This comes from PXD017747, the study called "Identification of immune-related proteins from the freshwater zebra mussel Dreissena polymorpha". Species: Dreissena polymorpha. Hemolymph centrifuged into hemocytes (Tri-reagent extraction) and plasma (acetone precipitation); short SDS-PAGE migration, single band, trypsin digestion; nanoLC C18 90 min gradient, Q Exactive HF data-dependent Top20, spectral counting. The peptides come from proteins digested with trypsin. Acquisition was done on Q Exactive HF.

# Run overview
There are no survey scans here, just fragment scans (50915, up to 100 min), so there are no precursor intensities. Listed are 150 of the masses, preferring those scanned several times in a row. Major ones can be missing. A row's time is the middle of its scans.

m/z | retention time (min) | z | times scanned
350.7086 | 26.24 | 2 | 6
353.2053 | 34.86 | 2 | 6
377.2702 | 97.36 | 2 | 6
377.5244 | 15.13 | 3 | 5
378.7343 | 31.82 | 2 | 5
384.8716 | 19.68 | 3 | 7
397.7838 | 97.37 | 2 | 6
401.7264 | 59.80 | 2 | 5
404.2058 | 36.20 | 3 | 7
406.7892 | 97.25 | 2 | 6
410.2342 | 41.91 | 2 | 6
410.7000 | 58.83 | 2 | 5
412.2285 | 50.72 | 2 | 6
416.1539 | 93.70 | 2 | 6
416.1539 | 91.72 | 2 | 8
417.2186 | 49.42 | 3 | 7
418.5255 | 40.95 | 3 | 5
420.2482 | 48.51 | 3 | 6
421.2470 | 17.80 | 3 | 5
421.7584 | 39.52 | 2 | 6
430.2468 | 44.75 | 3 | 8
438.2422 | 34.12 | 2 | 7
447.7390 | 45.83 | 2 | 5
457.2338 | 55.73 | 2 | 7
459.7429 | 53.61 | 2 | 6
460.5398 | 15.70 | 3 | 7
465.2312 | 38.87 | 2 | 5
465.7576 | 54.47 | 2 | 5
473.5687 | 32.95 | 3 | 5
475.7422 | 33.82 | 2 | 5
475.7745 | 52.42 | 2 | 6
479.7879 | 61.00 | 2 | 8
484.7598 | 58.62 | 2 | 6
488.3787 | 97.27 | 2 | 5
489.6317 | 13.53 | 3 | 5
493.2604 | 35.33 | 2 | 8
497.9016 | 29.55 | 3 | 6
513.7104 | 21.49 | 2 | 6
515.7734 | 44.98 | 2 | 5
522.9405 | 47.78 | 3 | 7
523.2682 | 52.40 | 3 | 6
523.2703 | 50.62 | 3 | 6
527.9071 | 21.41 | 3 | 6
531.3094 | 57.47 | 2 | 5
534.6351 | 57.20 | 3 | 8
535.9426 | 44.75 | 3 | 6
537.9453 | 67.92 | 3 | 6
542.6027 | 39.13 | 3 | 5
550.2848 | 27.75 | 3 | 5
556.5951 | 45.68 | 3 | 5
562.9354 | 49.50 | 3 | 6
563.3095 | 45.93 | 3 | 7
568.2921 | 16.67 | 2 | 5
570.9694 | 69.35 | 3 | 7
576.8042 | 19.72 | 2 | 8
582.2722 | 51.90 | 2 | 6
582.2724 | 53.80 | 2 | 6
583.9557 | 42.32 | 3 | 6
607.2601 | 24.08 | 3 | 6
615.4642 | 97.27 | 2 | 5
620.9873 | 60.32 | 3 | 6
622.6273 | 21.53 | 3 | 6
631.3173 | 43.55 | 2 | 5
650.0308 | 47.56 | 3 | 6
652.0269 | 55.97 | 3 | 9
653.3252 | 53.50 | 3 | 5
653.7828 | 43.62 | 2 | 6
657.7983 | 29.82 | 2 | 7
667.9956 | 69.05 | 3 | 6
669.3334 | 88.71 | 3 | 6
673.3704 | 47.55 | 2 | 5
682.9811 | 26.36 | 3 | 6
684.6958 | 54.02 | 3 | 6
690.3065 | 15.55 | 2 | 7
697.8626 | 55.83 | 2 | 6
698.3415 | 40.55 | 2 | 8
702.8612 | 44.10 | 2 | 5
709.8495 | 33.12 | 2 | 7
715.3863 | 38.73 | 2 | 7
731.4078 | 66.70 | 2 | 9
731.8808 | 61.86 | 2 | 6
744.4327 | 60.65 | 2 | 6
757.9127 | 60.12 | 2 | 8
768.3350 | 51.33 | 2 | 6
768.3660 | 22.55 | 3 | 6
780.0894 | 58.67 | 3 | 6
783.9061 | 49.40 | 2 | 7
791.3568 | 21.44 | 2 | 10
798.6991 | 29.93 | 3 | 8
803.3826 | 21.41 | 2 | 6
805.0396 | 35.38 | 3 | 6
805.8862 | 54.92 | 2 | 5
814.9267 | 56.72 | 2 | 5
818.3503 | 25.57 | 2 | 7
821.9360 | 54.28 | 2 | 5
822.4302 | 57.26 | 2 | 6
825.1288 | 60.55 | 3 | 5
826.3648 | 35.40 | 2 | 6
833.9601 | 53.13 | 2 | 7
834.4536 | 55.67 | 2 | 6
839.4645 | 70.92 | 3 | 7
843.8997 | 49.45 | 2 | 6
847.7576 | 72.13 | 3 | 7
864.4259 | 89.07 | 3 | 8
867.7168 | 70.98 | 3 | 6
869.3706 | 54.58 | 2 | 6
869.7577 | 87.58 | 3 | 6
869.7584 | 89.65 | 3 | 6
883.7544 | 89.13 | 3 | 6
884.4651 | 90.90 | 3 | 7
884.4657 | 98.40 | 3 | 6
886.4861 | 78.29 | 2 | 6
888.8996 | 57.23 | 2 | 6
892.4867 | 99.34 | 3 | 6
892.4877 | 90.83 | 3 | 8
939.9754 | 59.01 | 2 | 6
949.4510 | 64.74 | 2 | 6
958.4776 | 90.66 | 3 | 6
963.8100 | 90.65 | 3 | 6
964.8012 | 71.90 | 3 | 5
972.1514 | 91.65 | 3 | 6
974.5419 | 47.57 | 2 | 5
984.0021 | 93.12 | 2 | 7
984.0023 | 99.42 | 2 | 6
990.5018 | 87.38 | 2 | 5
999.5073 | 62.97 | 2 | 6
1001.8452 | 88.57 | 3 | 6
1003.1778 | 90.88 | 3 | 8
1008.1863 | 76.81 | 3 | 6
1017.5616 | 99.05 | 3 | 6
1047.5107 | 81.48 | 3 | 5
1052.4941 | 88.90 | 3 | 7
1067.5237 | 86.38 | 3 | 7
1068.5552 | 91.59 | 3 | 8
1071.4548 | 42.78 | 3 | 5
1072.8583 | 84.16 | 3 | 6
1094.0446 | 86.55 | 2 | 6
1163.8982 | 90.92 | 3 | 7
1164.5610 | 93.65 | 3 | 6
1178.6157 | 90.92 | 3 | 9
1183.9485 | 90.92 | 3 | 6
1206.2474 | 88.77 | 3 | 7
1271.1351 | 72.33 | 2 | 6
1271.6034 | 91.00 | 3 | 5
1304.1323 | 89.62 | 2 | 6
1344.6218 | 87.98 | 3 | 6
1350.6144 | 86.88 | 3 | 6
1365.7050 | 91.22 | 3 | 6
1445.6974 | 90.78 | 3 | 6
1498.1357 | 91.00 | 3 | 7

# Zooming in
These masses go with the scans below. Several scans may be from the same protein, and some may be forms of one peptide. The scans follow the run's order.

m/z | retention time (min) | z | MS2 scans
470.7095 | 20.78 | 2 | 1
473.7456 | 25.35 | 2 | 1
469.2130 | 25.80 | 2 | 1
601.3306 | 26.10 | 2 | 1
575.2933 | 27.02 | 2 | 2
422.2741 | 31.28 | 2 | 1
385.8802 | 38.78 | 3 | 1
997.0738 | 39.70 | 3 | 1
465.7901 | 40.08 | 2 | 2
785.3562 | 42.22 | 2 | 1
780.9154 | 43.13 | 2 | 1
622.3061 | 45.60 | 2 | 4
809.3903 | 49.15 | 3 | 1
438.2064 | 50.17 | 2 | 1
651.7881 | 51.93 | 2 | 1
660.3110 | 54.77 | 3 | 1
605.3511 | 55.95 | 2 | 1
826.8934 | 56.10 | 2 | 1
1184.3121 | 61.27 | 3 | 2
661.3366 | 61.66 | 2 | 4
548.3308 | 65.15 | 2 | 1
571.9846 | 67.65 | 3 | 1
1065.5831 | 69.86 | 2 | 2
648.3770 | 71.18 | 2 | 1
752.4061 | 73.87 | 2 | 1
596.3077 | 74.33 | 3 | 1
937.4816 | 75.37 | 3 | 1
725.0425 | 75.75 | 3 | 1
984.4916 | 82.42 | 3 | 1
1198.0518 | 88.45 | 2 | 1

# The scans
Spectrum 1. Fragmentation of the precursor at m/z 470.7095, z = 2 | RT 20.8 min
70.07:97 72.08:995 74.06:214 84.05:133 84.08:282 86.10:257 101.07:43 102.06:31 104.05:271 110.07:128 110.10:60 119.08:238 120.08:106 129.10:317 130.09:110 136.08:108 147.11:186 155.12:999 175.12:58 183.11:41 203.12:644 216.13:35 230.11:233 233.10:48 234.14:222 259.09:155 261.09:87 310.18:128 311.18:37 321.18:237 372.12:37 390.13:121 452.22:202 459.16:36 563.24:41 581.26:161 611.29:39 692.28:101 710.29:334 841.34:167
Potential peptides:
#1 VMEEMSSK - 99%
Assigned peaks: 147.11 -> y1; 234.14 -> y2; 321.18 -> y3; 452.22 -> y4; 581.26 -> y5; 841.34 -> y7; 129.10 -> y1-18; 130.09 -> y1-17; 216.13 -> y2-18; 203.12 -> a2; 233.10 -> internal ME-28; 259.09 -> internal EE; 261.09 -> internal ME; 372.12 -> internal MEE-18; 390.13 -> internal MEE; 72.08 -> V immonium; 84.05 -> E-18 immonium; 84.08 -> K-17 immonium; 102.06 -> E immonium; 104.05 -> M immonium

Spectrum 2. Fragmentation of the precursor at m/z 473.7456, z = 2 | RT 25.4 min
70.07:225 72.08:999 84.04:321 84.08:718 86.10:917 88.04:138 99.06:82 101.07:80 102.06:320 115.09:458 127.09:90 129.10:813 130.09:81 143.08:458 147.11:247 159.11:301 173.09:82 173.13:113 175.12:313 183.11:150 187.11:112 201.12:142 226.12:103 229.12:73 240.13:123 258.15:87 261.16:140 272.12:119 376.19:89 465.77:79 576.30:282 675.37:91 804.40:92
Potential peptides:
#1 AAEVSLDNK - 99%
Assigned peaks: 147.11 -> y1; 261.16 -> y2; 376.19 -> y3; 576.30 -> y5; 675.37 -> y6; 804.40 -> y7; 143.08 -> b2; 272.12 -> b3; 129.10 -> y1-18; 130.09 -> y1-17; 115.09 -> a2; 159.11 -> internal VS-28; 173.13 -> internal SL-28; 183.11 -> internal SL-18; 187.11 -> internal VS; 201.12 -> internal SL; 229.12 -> internal EV; 72.08 -> V immonium; 84.04 -> E-18 immonium; 84.08 -> K-17 immonium; 86.10 -> L/I immonium; 88.04 -> D immonium; 102.06 -> E immonium

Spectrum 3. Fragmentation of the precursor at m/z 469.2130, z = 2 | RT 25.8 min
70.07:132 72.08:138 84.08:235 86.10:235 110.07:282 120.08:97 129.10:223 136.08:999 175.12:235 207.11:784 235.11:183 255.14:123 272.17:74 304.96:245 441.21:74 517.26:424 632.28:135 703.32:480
Potential peptides:
#1 AYADMNPR - 99%
Assigned peaks: 175.12 -> y1; 272.17 -> y2; 517.26 -> y4; 632.28 -> y5; 703.32 -> y6; 235.11 -> b2; 255.14 -> y2-17; 207.11 -> a2; 70.07 -> P immonium; 136.08 -> Y immonium

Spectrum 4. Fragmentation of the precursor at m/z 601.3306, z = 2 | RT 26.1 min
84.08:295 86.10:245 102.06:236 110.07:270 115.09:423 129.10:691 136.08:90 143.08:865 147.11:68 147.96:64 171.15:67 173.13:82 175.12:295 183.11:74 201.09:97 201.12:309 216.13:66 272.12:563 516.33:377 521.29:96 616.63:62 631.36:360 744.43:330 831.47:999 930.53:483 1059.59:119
Relative to scan 2, the neutral mass is about 255.17 Da heavier. Recurring here: scan 2's b2 and b3. Shifted by that mass: that scan's y2 to 516.33 (y4 here), y3 to 631.36 (y5 here), y5 to 831.47 (y7 here), y6 to 930.53 (y8 here), y7 to 1059.59 (y9 here).
Potential peptides:
#1 AAEVSLDNKVR - 99%
Assigned peaks: 175.12 -> y1; 516.33 -> y4; 631.36 -> y5; 744.43 -> y6; 831.47 -> y7; 930.53 -> y8; 1059.59 -> y9; 143.08 -> b2; 272.12 -> b3; 521.29 -> y9-18(2+); 115.09 -> a2; 173.13 -> internal SL-28; 183.11 -> internal SL-18; 201.09 -> internal AE; 201.12 -> internal SL; 84.08 -> K-17 immonium; 86.10 -> L/I immonium; 102.06 -> E immonium

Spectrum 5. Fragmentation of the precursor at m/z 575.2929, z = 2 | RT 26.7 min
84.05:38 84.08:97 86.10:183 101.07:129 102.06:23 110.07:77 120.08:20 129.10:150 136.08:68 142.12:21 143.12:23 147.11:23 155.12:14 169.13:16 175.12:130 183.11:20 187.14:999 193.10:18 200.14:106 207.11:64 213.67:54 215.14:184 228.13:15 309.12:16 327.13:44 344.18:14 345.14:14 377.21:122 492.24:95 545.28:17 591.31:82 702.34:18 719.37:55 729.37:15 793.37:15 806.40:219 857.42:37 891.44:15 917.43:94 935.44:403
Potential peptides:
#1 TIESQVDTTR - 99%
Assigned peaks: 175.12 -> y1; 377.21 -> y3; 492.24 -> y4; 591.31 -> y5; 719.37 -> y6; 806.40 -> y7; 935.44 -> y8; 215.14 -> b2; 344.18 -> b3; 702.34 -> y6-17; 917.43 -> y8-18; 187.14 -> a2; 200.14 -> internal QV-28; 228.13 -> internal QV; 327.13 -> internal ESQ-18; 345.14 -> internal ESQ; 84.05 -> E-18 immonium; 86.10 -> L/I immonium; 101.07 -> Q immonium; 102.06 -> E immonium

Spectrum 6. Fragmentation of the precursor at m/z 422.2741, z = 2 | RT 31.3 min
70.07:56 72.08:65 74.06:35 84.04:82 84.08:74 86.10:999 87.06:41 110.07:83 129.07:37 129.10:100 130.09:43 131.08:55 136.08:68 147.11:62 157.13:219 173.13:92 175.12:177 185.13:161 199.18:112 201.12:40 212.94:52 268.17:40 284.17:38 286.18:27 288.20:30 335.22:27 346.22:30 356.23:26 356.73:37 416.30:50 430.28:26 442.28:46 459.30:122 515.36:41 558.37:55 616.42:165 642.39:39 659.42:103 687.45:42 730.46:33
Potential peptides:
#1 IATVIK[+43.0058]R - 90%
Assigned peaks: 175.12 -> y1; 346.22 -> y2; 459.30 -> y3; 558.37 -> y4; 659.42 -> y5; 730.46 -> y6; 185.13 -> b2; 286.18 -> b3; 335.22 -> b6(2+); 442.28 -> y3-17; 642.39 -> y5-17; 356.73 -> y6-18(2+); 268.17 -> b3-18; 157.13 -> a2; 173.13 -> internal TV-28; 201.12 -> internal TV; 72.08 -> V immonium; 74.06 -> T immonium; 86.10 -> L/I immonium

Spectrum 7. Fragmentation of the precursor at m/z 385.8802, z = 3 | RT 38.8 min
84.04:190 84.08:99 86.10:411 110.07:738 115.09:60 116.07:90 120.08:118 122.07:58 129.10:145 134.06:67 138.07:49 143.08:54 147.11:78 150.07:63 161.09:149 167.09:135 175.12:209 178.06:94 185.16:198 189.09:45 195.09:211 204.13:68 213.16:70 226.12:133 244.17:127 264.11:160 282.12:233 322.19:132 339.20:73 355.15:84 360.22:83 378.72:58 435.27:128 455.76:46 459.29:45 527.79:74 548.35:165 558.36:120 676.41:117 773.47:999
Potential peptides:
#1 TSGHPQLLFR - 99%
Assigned peaks: 175.12 -> y1; 322.19 -> y2; 435.27 -> y3; 548.35 -> y4; 676.41 -> y5; 773.47 -> y6; 455.76 -> y7(2+); 527.79 -> y9(2+); 189.09 -> b2; 378.72 -> y6-17(2+); 161.09 -> a2; 167.09 -> internal GH-28; 195.09 -> internal GH; 226.12 -> internal PQ; 264.11 -> internal SGH-18; 282.12 -> internal SGH; 339.20 -> internal PQL; 84.04 -> Q-17 immonium; 86.10 -> L/I immonium; 110.07 -> H immonium; 120.08 -> F immonium

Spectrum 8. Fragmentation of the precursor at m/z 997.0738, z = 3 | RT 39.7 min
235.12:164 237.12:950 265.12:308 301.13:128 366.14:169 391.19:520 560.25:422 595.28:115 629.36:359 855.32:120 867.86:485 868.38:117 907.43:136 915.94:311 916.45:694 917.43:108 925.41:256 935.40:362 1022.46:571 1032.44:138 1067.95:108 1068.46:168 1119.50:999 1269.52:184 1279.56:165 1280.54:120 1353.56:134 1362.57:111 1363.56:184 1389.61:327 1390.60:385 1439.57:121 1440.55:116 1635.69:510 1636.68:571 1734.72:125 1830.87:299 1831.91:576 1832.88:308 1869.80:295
Potential peptides:
#1 TYWNC[+57.0215]EAGHPHPVC[+57.0215]C[+57.0215]PPGQAYDSER isolated at M+1 - 85%
Assigned peaks: 391.19 -> y3; 868.38 -> y7; 925.41 -> y8; 1022.46 -> y9; 1119.50 -> y10; 560.25 -> y10(2+); 1439.57 -> y12; 1635.69 -> y14; 1869.80 -> y16; 935.40 -> y16(2+); 1032.44 -> y18(2+); 1067.95 -> y19(2+); 1269.52 -> y22(2+); 1362.57 -> y23(2+); 265.12 -> b2; 1353.56 -> b11; 237.12 -> a2; 235.12 -> internal HP; 301.13 -> internal WN; 1068.46 -> y19(2+) 13C

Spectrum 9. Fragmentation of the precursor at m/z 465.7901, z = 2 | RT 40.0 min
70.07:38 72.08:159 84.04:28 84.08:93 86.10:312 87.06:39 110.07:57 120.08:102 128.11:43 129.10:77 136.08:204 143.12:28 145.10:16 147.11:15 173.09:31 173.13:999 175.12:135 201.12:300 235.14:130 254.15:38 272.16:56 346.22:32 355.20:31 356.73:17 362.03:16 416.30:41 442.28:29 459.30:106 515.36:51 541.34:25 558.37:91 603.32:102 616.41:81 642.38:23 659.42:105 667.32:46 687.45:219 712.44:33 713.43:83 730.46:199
Against scan 6, the neutral mass is about 87.03 Da heavier. Recurring here: that scan's y1, y2, y3, y4, y5 and y6. Moved by the same mass: that scan's b2 to 272.16 (b3 here).
Potential peptides:
#1 SIATVIK[+43.0058]R - 90%
Assigned peaks: 175.12 -> y1; 346.22 -> y2; 459.30 -> y3; 558.37 -> y4; 659.42 -> y5; 730.46 -> y6; 201.12 -> b2; 272.16 -> b3; 442.28 -> y3-17; 541.34 -> y4-17; 712.44 -> y6-18; 713.43 -> y6-17; 356.73 -> y6-18(2+); 254.15 -> b3-18; 355.20 -> b4-18; 173.13 -> a2; 145.10 -> internal AT-28; 173.09 -> internal AT; 72.08 -> V immonium; 86.10 -> L/I immonium

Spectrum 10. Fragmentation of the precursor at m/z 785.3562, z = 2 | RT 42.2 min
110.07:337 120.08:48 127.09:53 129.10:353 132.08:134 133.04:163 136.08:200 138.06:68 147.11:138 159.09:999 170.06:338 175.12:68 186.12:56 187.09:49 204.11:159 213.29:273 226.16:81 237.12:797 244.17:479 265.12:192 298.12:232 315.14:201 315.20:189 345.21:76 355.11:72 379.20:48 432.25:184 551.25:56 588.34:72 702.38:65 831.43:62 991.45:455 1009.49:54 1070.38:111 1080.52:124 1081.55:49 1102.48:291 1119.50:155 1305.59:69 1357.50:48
Potential peptides:
#1 TYWQC[+57.0215]ENGVSTPK - 99%
Assigned peaks: 147.11 -> y1; 244.17 -> y2; 345.21 -> y3; 432.25 -> y4; 588.34 -> y6; 702.38 -> y7; 831.43 -> y8; 991.45 -> y9; 1119.50 -> y10; 1305.59 -> y11; 265.12 -> b2; 129.10 -> y1-18; 226.16 -> y2-18; 1102.48 -> y10-17; 551.25 -> y10-18(2+); 237.12 -> a2; 315.14 -> internal WQ; 133.04 -> C(cam) immonium; 136.08 -> Y immonium; 159.09 -> W immonium

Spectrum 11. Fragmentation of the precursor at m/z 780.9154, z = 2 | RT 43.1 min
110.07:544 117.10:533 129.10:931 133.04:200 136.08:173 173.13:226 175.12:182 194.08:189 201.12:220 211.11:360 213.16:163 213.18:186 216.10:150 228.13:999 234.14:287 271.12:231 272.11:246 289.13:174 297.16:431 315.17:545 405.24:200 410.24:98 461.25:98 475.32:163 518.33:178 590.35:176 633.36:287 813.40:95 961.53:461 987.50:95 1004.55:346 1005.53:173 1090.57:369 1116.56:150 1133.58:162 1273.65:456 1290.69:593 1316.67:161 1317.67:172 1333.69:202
Potential peptides:
#1 VQSLEGTQADLK[+43.0058]TK - 35%
Assigned peaks: 1004.55 -> y9; 1133.58 -> y10; 1333.69 -> y12; 228.13 -> b2; 315.17 -> b3; 129.10 -> y1-18; 987.50 -> y9-17; 1116.56 -> y10-17; 1316.67 -> y12-17; 211.11 -> b2-17; 297.16 -> b3-18; 410.24 -> b4-18; 1317.67 -> y12-17 13C

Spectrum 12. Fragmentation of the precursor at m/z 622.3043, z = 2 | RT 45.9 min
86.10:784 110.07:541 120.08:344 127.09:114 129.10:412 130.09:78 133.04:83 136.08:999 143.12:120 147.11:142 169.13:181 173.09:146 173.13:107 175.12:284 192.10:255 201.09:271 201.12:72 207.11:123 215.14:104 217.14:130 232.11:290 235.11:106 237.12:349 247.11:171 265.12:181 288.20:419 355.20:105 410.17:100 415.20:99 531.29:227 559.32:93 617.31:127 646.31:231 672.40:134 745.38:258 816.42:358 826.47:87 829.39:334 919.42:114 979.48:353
Potential peptides:
#1 YTYAVDQDLR - 99%
Assigned peaks: 175.12 -> y1; 288.20 -> y2; 531.29 -> y4; 646.31 -> y5; 745.38 -> y6; 816.42 -> y7; 979.48 -> y8; 265.12 -> b2; 247.11 -> b2-18; 410.17 -> b3-18; 237.12 -> a2; 207.11 -> internal YA-28; 235.11 -> internal YA; 86.10 -> L/I immonium; 136.08 -> Y immonium

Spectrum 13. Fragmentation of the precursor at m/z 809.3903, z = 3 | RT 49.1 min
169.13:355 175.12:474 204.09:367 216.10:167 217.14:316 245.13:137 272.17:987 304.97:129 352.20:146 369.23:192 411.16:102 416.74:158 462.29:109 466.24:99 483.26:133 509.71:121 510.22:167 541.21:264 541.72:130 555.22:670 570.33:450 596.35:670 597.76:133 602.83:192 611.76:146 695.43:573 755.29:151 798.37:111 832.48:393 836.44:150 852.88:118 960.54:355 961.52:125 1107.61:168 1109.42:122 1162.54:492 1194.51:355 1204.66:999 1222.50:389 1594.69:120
Potential peptides:
#1 ADDHC[+57.0215]RPPC[+57.0215]IPFGAHVINPPR - 99%
Assigned peaks: 175.12 -> y1; 272.17 -> y2; 369.23 -> y3; 483.26 -> y4; 596.35 -> y5; 695.43 -> y6; 832.48 -> y7; 416.74 -> y7(2+); 960.54 -> y9; 1107.61 -> y10; 1204.66 -> y11; 602.83 -> y11(2+); 836.44 -> y15(2+); 755.29 -> b6; 1109.42 -> b9; 555.22 -> b9(2+); 1222.50 -> b10; 611.76 -> b10(2+); 1594.69 -> b14; 352.20 -> y3-17; 466.24 -> y4-17; 1194.51 -> a10; 245.13 -> internal PF

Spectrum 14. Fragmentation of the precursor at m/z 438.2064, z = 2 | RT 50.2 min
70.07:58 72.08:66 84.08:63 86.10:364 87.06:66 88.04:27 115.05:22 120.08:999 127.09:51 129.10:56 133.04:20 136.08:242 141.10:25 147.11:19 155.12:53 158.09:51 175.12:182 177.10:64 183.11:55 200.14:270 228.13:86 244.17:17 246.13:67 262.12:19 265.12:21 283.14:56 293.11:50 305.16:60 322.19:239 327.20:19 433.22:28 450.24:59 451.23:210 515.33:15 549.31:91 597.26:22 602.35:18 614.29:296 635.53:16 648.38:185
Potential peptides:
#1 GGFYEFR - 99%
Assigned peaks: 175.12 -> y1; 322.19 -> y2; 451.23 -> y3; 614.29 -> y4; 115.05 -> b2; 262.12 -> b3; 158.09 -> y1-17; 305.16 -> y2-17; 433.22 -> y3-18; 597.26 -> y4-17; 87.06 -> a2; 265.12 -> internal YE-28; 293.11 -> internal YE; 120.08 -> F immonium; 136.08 -> Y immonium

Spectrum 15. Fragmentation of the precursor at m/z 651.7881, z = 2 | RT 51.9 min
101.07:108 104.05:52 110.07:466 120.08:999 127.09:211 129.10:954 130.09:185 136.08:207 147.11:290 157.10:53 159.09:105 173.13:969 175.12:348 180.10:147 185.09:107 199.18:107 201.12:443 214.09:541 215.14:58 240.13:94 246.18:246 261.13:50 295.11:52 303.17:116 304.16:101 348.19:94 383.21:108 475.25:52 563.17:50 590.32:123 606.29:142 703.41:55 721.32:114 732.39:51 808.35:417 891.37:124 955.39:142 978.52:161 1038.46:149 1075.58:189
Potential peptides:
#1 SLFM[+15.9949]SDMNDVK - 99%
Assigned peaks: 147.11 -> y1; 246.18 -> y2; 475.25 -> y4; 606.29 -> y5; 721.32 -> y6; 808.35 -> y7; 955.39 -> y8; 201.12 -> b2; 348.19 -> b3; 129.10 -> y1-18; 130.09 -> y1-17; 1038.46 -> y9-64; 173.13 -> a2; 295.11 -> internal FM[+15.9949]; 104.05 -> M immonium; 120.08 -> F immonium

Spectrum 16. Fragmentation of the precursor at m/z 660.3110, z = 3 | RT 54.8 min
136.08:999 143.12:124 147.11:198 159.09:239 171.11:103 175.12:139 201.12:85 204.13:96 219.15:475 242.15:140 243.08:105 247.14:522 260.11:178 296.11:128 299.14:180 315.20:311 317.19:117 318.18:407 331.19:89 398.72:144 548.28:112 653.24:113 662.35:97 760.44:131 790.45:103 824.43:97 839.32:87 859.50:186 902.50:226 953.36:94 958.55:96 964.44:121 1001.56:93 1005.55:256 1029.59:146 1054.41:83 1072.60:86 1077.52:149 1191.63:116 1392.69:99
Potential peptides:
#1 VC[+57.0215]YYSNWSQYRPGIGK isolated at M+1 - 50%
#2 VC[+57.0215]YYSN[+0.9840]WSQYRPGIGK - 35%
Either deamidation, or the instrument picked a heavier isotope.
Assigned peaks (first sequence): 147.11 -> y1; 204.13 -> y2; 790.45 -> y7; 1005.55 -> y9; 1191.63 -> y10; 1392.69 -> y12; 260.11 -> b2; 136.08 -> Y immonium; 159.09 -> W immonium

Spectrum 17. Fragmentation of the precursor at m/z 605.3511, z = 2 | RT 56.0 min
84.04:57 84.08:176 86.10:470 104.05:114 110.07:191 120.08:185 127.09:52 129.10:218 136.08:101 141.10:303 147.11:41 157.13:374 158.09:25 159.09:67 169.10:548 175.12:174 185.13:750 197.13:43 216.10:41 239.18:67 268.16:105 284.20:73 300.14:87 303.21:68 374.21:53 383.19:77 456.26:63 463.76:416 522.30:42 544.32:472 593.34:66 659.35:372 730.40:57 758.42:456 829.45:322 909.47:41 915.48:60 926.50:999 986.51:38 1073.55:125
Potential peptides:
#1 ALVPAVDGIQAR - 99%
Assigned peaks: 175.12 -> y1; 374.21 -> y3; 544.32 -> y5; 659.35 -> y6; 758.42 -> y7; 829.45 -> y8; 926.50 -> y9; 463.76 -> y9(2+); 185.13 -> b2; 284.20 -> b3; 158.09 -> y1-17; 157.13 -> a2; 141.10 -> internal PA-28; 169.10 -> internal PA; 197.13 -> internal VP; 268.16 -> internal VPA; 383.19 -> internal PAVD; 84.04 -> Q-17 immonium; 86.10 -> L/I immonium

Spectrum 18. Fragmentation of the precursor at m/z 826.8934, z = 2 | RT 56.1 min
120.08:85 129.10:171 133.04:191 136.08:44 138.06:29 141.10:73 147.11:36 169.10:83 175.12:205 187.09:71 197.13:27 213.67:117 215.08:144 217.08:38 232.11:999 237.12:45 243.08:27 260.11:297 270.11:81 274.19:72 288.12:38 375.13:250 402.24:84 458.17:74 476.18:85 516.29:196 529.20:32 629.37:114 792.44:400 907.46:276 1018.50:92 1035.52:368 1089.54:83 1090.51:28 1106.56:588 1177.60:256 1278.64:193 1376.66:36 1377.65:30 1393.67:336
Potential peptides:
#1 C[+57.0215]VDTAAQDYINQVR - 90%
Assigned peaks: 175.12 -> y1; 274.19 -> y2; 402.24 -> y3; 516.29 -> y4; 629.37 -> y5; 792.44 -> y6; 907.46 -> y7; 1035.52 -> y8; 1106.56 -> y9; 1177.60 -> y10; 1278.64 -> y11; 1393.67 -> y12; 260.11 -> b2; 375.13 -> b3; 476.18 -> b4; 1018.50 -> y8-17; 1089.54 -> y9-17; 458.17 -> b4-18; 529.20 -> b5-18; 133.04 -> a1; 232.11 -> a2; 217.08 -> internal DT; 270.11 -> internal DTA-18; 288.12 -> internal DTA; 136.08 -> Y immonium

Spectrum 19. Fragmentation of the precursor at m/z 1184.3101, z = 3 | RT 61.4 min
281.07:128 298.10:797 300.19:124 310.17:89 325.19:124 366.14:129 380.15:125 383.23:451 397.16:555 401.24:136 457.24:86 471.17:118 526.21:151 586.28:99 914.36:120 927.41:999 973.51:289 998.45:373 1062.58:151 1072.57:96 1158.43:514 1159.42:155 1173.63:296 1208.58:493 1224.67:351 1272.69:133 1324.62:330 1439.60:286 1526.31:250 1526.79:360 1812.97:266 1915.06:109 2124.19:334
Potential peptides:
#1 TVVTVTGGTGTQPVQPITPDKTVVTVTGGTGTQPVR isolated at M+1 - 85%
#2 TVVTVTGGTGTQ[+0.9840]PVQPITPDKTVVTVTGGTGTQPVR - 5%
Either deamidation, or the instrument picked a heavier isotope.
Assigned peaks (first sequence): 973.51 -> y10; 1072.57 -> y11; 1173.63 -> y12; 1272.69 -> y13; 1812.97 -> y18; 2124.19 -> y21; 1062.58 -> y21(2+); 1224.67 -> y24(2+); 300.19 -> b3; 401.24 -> b4; 1526.31 -> b32(2+); 383.23 -> b4-18; 325.19 -> internal QPV

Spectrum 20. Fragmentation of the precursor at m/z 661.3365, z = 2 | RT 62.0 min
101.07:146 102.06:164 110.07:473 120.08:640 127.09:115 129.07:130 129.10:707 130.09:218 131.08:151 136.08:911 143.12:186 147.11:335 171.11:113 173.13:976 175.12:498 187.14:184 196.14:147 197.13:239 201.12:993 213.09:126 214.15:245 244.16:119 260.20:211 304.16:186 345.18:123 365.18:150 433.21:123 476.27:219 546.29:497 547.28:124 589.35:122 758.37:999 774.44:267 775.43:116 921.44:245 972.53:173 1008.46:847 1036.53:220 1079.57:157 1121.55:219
Potential peptides:
#1 SLISYPDIEER - 99%
Assigned peaks: 175.12 -> y1; 304.16 -> y2; 433.21 -> y3; 546.29 -> y4; 758.37 -> y6; 921.44 -> y7; 1008.46 -> y8; 1121.55 -> y9; 201.12 -> b2; 173.13 -> a2; 213.09 -> internal PD; 102.06 -> E immonium; 136.08 -> Y immonium

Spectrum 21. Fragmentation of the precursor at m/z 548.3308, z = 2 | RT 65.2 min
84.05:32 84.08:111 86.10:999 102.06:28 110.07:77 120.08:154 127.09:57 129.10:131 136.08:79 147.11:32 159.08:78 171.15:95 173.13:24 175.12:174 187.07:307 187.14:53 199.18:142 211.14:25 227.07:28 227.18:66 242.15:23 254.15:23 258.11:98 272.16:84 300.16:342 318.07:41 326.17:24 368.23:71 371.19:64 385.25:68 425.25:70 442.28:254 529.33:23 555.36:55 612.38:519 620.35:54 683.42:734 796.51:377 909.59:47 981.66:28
Potential peptides:
#1 GEIIAGLGPLR - 99%
Assigned peaks: 175.12 -> y1; 385.25 -> y3; 442.28 -> y4; 555.36 -> y5; 612.38 -> y6; 683.42 -> y7; 796.51 -> y8; 909.59 -> y9; 187.07 -> b2; 300.16 -> b3; 368.23 -> y3-17; 425.25 -> y4-17; 159.08 -> a2; 272.16 -> a3; 199.18 -> internal II-28; 211.14 -> internal PL; 227.18 -> internal II; 242.15 -> internal IAG; 84.05 -> E-18 immonium; 86.10 -> L/I immonium; 102.06 -> E immonium

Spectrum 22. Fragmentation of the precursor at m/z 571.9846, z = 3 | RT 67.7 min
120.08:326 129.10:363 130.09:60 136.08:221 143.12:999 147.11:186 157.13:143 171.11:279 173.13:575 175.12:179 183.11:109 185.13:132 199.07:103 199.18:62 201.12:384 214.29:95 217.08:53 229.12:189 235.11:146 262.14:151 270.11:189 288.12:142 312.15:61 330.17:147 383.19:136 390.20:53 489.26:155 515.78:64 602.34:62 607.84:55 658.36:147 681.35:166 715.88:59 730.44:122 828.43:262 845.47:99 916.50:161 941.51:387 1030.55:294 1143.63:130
Potential peptides:
#1 GILDTAINADKIVQDK - 99%
Assigned peaks: 147.11 -> y1; 262.14 -> y2; 390.20 -> y3; 489.26 -> y4; 602.34 -> y5; 730.44 -> y6; 845.47 -> y7; 916.50 -> y8; 1030.55 -> y9; 515.78 -> y9(2+); 1143.63 -> y10; 607.84 -> y11(2+); 658.36 -> y12(2+); 715.88 -> y13(2+); 171.11 -> b2; 129.10 -> y1-18; 130.09 -> y1-17; 143.12 -> a2; 157.13 -> internal AI-28; 185.13 -> internal AI; 199.07 -> internal DT-18; 201.12 -> internal LD-28; 217.08 -> internal DT; 229.12 -> internal LD; 270.11 -> internal DTA-18; 288.12 -> internal DTA; 312.15 -> internal LDT-18; 330.17 -> internal LDT

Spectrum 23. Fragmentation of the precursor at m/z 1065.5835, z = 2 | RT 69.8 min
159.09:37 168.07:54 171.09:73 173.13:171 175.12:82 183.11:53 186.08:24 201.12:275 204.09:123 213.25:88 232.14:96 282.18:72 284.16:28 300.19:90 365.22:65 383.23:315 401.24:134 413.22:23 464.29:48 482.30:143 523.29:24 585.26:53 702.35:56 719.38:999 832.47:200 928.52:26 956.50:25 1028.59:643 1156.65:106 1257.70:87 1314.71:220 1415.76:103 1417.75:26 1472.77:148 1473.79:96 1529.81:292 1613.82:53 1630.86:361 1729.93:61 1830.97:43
Potential peptides:
#1 TVVTVTGGTGTQPVLPGSFVGR - 99%
Assigned peaks: 175.12 -> y1; 232.14 -> y2; 719.38 -> y7; 832.47 -> y8; 1028.59 -> y10; 1156.65 -> y11; 1257.70 -> y12; 1314.71 -> y13; 1415.76 -> y14; 1529.81 -> y16; 1630.86 -> y17; 1729.93 -> y18; 1830.97 -> y19; 201.12 -> b2; 300.19 -> b3; 401.24 -> b4; 702.35 -> y7-17; 1613.82 -> y17-17; 183.11 -> b2-18; 282.18 -> b3-18; 383.23 -> b4-18; 482.30 -> b5-18; 956.50 -> b11-18; 173.13 -> a2; 464.29 -> internal PVLPG

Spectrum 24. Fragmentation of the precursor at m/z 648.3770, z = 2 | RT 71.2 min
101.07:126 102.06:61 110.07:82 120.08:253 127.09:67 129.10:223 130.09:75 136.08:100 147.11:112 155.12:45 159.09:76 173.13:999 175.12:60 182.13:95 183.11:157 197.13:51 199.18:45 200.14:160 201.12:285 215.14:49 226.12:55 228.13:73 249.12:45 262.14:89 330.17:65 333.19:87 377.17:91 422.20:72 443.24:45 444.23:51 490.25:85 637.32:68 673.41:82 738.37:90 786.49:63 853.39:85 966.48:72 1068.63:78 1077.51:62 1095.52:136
Potential peptides:
#1 QVGPGAILVQWK - 90%
Assigned peaks: 147.11 -> y1; 333.19 -> y2; 673.41 -> y5; 786.49 -> y6; 1068.63 -> y10; 228.13 -> b2; 129.10 -> y1-18; 130.09 -> y1-17; 443.24 -> y3-18; 444.23 -> y3-17; 422.20 -> b5-17; 101.07 -> a1; 200.14 -> a2; 226.12 -> internal PGA; 159.09 -> W immonium
Probably co-isolated: TVELDTFLDDK/2 at m/z 648.32, with 201.12 -> b2; 262.14 -> y2; 330.17 -> b3; 377.17 -> y3; 490.25 -> y4; 637.32 -> y5; 738.37 -> y6; 853.39 -> y7; 966.48 -> y8; 1095.52 -> y9

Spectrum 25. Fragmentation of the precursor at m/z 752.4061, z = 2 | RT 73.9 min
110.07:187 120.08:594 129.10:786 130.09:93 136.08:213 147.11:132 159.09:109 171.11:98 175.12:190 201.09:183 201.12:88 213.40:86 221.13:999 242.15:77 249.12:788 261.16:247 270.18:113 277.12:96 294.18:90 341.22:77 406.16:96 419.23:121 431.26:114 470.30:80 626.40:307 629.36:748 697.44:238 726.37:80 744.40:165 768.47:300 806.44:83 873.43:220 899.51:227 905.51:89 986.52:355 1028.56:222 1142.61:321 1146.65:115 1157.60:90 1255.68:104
Potential peptides:
#1 TFIGVLEDPTGINK - 99%
Assigned peaks: 147.11 -> y1; 261.16 -> y2; 431.26 -> y4; 629.36 -> y6; 744.40 -> y7; 873.43 -> y8; 986.52 -> y9; 1142.61 -> y11; 1255.68 -> y12; 249.12 -> b2; 419.23 -> b4; 129.10 -> y1-18; 130.09 -> y1-17; 221.13 -> a2; 171.11 -> internal IG; 270.18 -> internal IGV; 120.08 -> F immonium
Probably co-isolated: AEFEEMAAPLLQR/2 at m/z 752.88, with 175.12 -> y1; 201.09 -> b2; 626.40 -> y5; 697.44 -> y6; 768.47 -> y7; 899.51 -> y8; 1028.56 -> y9; 1157.60 -> y10

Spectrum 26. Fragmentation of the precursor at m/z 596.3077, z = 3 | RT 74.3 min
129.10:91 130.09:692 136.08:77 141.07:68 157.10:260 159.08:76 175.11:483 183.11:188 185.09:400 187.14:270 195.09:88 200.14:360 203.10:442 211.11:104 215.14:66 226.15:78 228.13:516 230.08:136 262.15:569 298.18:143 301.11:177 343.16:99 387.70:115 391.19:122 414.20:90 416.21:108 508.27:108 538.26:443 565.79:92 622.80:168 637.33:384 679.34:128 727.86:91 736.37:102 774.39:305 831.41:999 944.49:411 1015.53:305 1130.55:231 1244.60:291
Potential peptides:
#1 TTLNLNDALGHVFESR - 99%
Assigned peaks: 262.15 -> y2; 391.19 -> y3; 538.26 -> y4; 637.33 -> y5; 774.39 -> y6; 387.70 -> y6(2+); 831.41 -> y7; 416.21 -> y7(2+); 944.49 -> y8; 1015.53 -> y9; 508.27 -> y9(2+); 1130.55 -> y10; 565.79 -> y10(2+); 1244.60 -> y11; 622.80 -> y11(2+); 679.34 -> y12(2+); 736.37 -> y13(2+); 203.10 -> b2; 727.86 -> y13-17(2+); 185.09 -> b2-18; 298.18 -> b3-18; 175.11 -> a2; 187.14 -> internal TL-28; 195.09 -> internal GH; 200.14 -> internal LN-28; 215.14 -> internal TL; 228.13 -> internal LN; 230.08 -> internal ND; 301.11 -> internal NDA; 343.16 -> internal LND; 414.20 -> internal LNDA

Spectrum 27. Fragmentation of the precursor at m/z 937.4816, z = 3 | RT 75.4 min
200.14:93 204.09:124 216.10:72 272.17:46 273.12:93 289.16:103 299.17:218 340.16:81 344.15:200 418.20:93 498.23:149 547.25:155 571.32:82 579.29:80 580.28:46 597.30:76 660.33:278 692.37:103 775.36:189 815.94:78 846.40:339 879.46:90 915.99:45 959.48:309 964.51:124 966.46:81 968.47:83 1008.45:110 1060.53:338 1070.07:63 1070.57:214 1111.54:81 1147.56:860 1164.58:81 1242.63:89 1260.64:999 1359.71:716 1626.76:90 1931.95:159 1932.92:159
Potential peptides:
#1 LANIAPLSVPHATVEEAEFEGYSIPR - 90%
Assigned peaks: 272.17 -> y2; 692.37 -> y6; 968.47 -> y8; 1626.76 -> y14; 966.46 -> y17(2+); 1164.58 -> y21(2+); 299.17 -> b3

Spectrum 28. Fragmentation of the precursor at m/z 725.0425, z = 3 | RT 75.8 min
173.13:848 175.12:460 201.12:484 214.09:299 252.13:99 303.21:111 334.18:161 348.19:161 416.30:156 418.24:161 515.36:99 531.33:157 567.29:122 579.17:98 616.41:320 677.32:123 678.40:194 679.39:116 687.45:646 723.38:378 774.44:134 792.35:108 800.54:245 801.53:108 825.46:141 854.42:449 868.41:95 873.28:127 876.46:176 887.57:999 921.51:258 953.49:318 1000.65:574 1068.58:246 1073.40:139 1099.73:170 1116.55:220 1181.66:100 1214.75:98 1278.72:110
Potential peptides:
#1 SLFM[+15.9949]SDMN[+0.9840]DVKSIATVIKR isolated at M+1 - 65%
#2 SLFM[+15.9949]SDMNDVKSIATVIKR isolated at M+2 - 15%
#3 SLFMSDM[+15.9949]NDVKSIATVIKR isolated at M+2 - 10%
Assigned peaks (first sequence): 175.12 -> y1; 303.21 -> y2; 416.30 -> y3; 515.36 -> y4; 616.41 -> y5; 687.45 -> y6; 800.54 -> y7; 887.57 -> y8; 201.12 -> b2; 348.19 -> b3; 173.13 -> a2

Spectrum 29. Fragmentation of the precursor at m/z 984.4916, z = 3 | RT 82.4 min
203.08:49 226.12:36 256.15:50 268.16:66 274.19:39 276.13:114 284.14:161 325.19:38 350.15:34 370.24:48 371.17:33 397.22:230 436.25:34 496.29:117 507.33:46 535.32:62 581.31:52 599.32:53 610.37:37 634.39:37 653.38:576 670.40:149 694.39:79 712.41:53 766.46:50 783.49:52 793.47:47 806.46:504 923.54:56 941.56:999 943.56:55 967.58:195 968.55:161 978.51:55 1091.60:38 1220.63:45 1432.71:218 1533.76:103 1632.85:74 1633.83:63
Potential peptides:
#1 AMFQFC[+57.0215]PLGPAVVTPDELGDPHNLGLR - 90%
Assigned peaks: 806.46 -> y7; 978.51 -> y9; 1091.60 -> y10; 1220.63 -> y11; 1432.71 -> y13; 1533.76 -> y14; 1632.85 -> y15; 203.08 -> b2; 350.15 -> b3; 226.12 -> internal GPA; 268.16 -> internal PLG; 325.19 -> internal GPAV; 371.17 -> internal C[+57.0215]PL; 436.25 -> internal PLGPA; 535.32 -> internal PLGPAV

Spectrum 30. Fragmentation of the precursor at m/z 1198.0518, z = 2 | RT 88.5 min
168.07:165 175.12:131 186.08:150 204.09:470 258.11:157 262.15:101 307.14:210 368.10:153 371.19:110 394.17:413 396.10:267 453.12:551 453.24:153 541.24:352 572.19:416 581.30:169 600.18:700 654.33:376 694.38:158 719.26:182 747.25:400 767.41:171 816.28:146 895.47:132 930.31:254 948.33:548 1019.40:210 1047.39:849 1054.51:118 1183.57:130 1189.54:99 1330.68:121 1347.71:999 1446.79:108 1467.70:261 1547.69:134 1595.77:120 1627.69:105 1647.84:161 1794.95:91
Potential peptides:
#1 C[+39.9949]DHGFFSNVPNLQEILFSC[+57.0215]K - 70%
Assigned peaks: 307.14 -> y2; 394.17 -> y3; 541.24 -> y4; 654.33 -> y5; 767.41 -> y6; 396.10 -> b3; 453.12 -> b4; 600.18 -> b5; 747.25 -> b6; 948.33 -> b8; 1047.39 -> b9; 1330.68 -> y11-18; 816.28 -> b7-18; 930.31 -> b8-18; 368.10 -> a3; 572.19 -> a5; 719.26 -> a6; 1019.40 -> a9; 1189.54 -> precursor-17(2+); 258.11 -> internal QE; 371.19 -> internal LQE; 453.24 -> internal PNLQ

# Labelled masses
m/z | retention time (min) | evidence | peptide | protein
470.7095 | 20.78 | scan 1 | VMEEMSSK | Uncharacterized protein (A0A9D4FLN7)
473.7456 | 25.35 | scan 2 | AAEVSLDNK | Uncharacterized protein (A0A9D4BI20)
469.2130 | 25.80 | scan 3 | AYADMNPR | Uncharacterized protein (A0A9D4JCT8)
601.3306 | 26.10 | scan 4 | AAEVSLDNKVR | Uncharacterized protein (A0A9D4BI20)
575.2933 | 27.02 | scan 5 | TIESQVDTTR | C1q domain-containing protein (A0A9D4DKK9)
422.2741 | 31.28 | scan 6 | IATVIK[+43.0058]R | Uncharacterized protein (A0A9D4FLN7)
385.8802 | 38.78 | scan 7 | TSGHPQLLFR | Uncharacterized protein (A0A9D4JCT8)
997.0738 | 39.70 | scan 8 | TYWNC[+57.0215]EAGHPHPVC[+57.0215]C[+57.0215]PPGQAYDSER isolated at M+1 | Chitin-binding type-2 domain-containing protein (A0A9D4CE42)
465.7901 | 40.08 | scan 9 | SIATVIK[+43.0058]R | Uncharacterized protein (A0A9D4FLN7)
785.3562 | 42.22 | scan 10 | TYWQC[+57.0215]ENGVSTPK | Chitin-binding type-2 domain-containing protein (A0A9D4CE42)
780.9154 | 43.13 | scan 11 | VQSLEGTQADLK[+43.0058]TK (only a guess) | C1q domain-containing protein (A0A9D4DKK9), if the peptide is right
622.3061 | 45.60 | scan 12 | YTYAVDQDLR | Di-N-acetylchitobiase (A0A9D4HJ44)
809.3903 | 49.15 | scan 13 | ADDHC[+57.0215]RPPC[+57.0215]IPFGAHVINPPR | Uncharacterized protein (A0A9D4FLN7)
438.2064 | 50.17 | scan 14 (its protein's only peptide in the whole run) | GGFYEFR | Ferritin (A0A9D4EZQ9) (rests on one peptide)
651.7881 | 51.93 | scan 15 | SLFM[+15.9949]SDMNDVK | Uncharacterized protein (A0A9D4FLN7)
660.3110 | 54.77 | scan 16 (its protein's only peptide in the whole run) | VC[+57.0215]YYSNWSQYRPGIGK isolated at M+1 (uncertain) | Chitinase (A0A9D4LRT9) (rests on one peptide)
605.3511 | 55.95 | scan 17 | ALVPAVDGIQAR | Uncharacterized protein (A0A9D4BI20)
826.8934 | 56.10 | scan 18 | C[+57.0215]VDTAAQDYINQVR | Chitin-binding type-2 domain-containing protein (A0A9D4CE42)
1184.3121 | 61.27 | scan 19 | TVVTVTGGTGTQPVQPITPDKTVVTVTGGTGTQPVR isolated at M+1 | Chitin-binding type-2 domain-containing protein (A0A9D4CE42)
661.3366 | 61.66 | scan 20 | SLISYPDIEER | Chitin-binding type-2 domain-containing protein (A0A9D4CE42)
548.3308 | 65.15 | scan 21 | GEIIAGLGPLR | Chitin-binding type-2 domain-containing protein (A0A9D4CE42)
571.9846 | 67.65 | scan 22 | GILDTAINADKIVQDK | ALIX V-shaped domain-containing protein (A0A9D4HTJ0)
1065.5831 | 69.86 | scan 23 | TVVTVTGGTGTQPVLPGSFVGR | Chitin-binding type-2 domain-containing protein (A0A9D4CE42)
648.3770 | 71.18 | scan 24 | QVGPGAILVQWK | Uncharacterized protein (A0A9D4BI20)
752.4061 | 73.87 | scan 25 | TFIGVLEDPTGINK | Chitin-binding type-2 domain-containing protein (A0A9D4CE42)
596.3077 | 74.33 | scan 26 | TTLNLNDALGHVFESR | Uncharacterized protein (A0A9D4BI20)
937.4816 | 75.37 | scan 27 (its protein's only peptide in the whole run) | LANIAPLSVPHATVEEAEFEGYSIPR | Cytochrome P450 (A0A9D4RFM8) (rests on one peptide)
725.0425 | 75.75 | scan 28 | SLFM[+15.9949]SDMN[+0.9840]DVKSIATVIKR isolated at M+1 (modification uncertain) | Uncharacterized protein (A0A9D4FLN7)
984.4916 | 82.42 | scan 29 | AMFQFC[+57.0215]PLGPAVVTPDELGDPHNLGLR | Fumarylacetoacetase-like C-terminal domain-containing protein (A0A9D4MZA8)
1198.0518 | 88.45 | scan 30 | C[+39.9949]DHGFFSNVPNLQEILFSC[+57.0215]K (uncertain) | Uncharacterized protein (A0A9D4FLN7), if the peptide is right

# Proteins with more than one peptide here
- Scans 1, 6, 9, 13, 15 and 28: 6 peptides of Uncharacterized protein (DPMN_154730, A0A9D4FLN7). These scans cover residues 346-366, 410-428 and 614-621 of its 641 residues. Scan 30 may belong here too.
- Scans 2, 4, 17, 24 and 26: 5 peptides of Uncharacterized protein (DPMN_083226, A0A9D4BI20). These scans cover residues 60-71, 545-556 and 630-656 of its 741 residues.
- Scans 3 and 7: 2 peptides of Uncharacterized protein (DPMN_135413, A0A9D4JCT8). These scans cover residues 83-92 and 163-170 of its 186 residues.
- Scans 8, 10, 18, 19, 20, 21, 23 and 25: 8 peptides of Chitin-binding type-2 domain-containing protein (DPMN_064731, A0A9D4CE42). These scans cover residues 1087-1122, 1192-1213, 1337-1347, 1351-1363, 1414-1438, 1718-1731, 1741-1751 and 1779-1792 of its 1800 residues.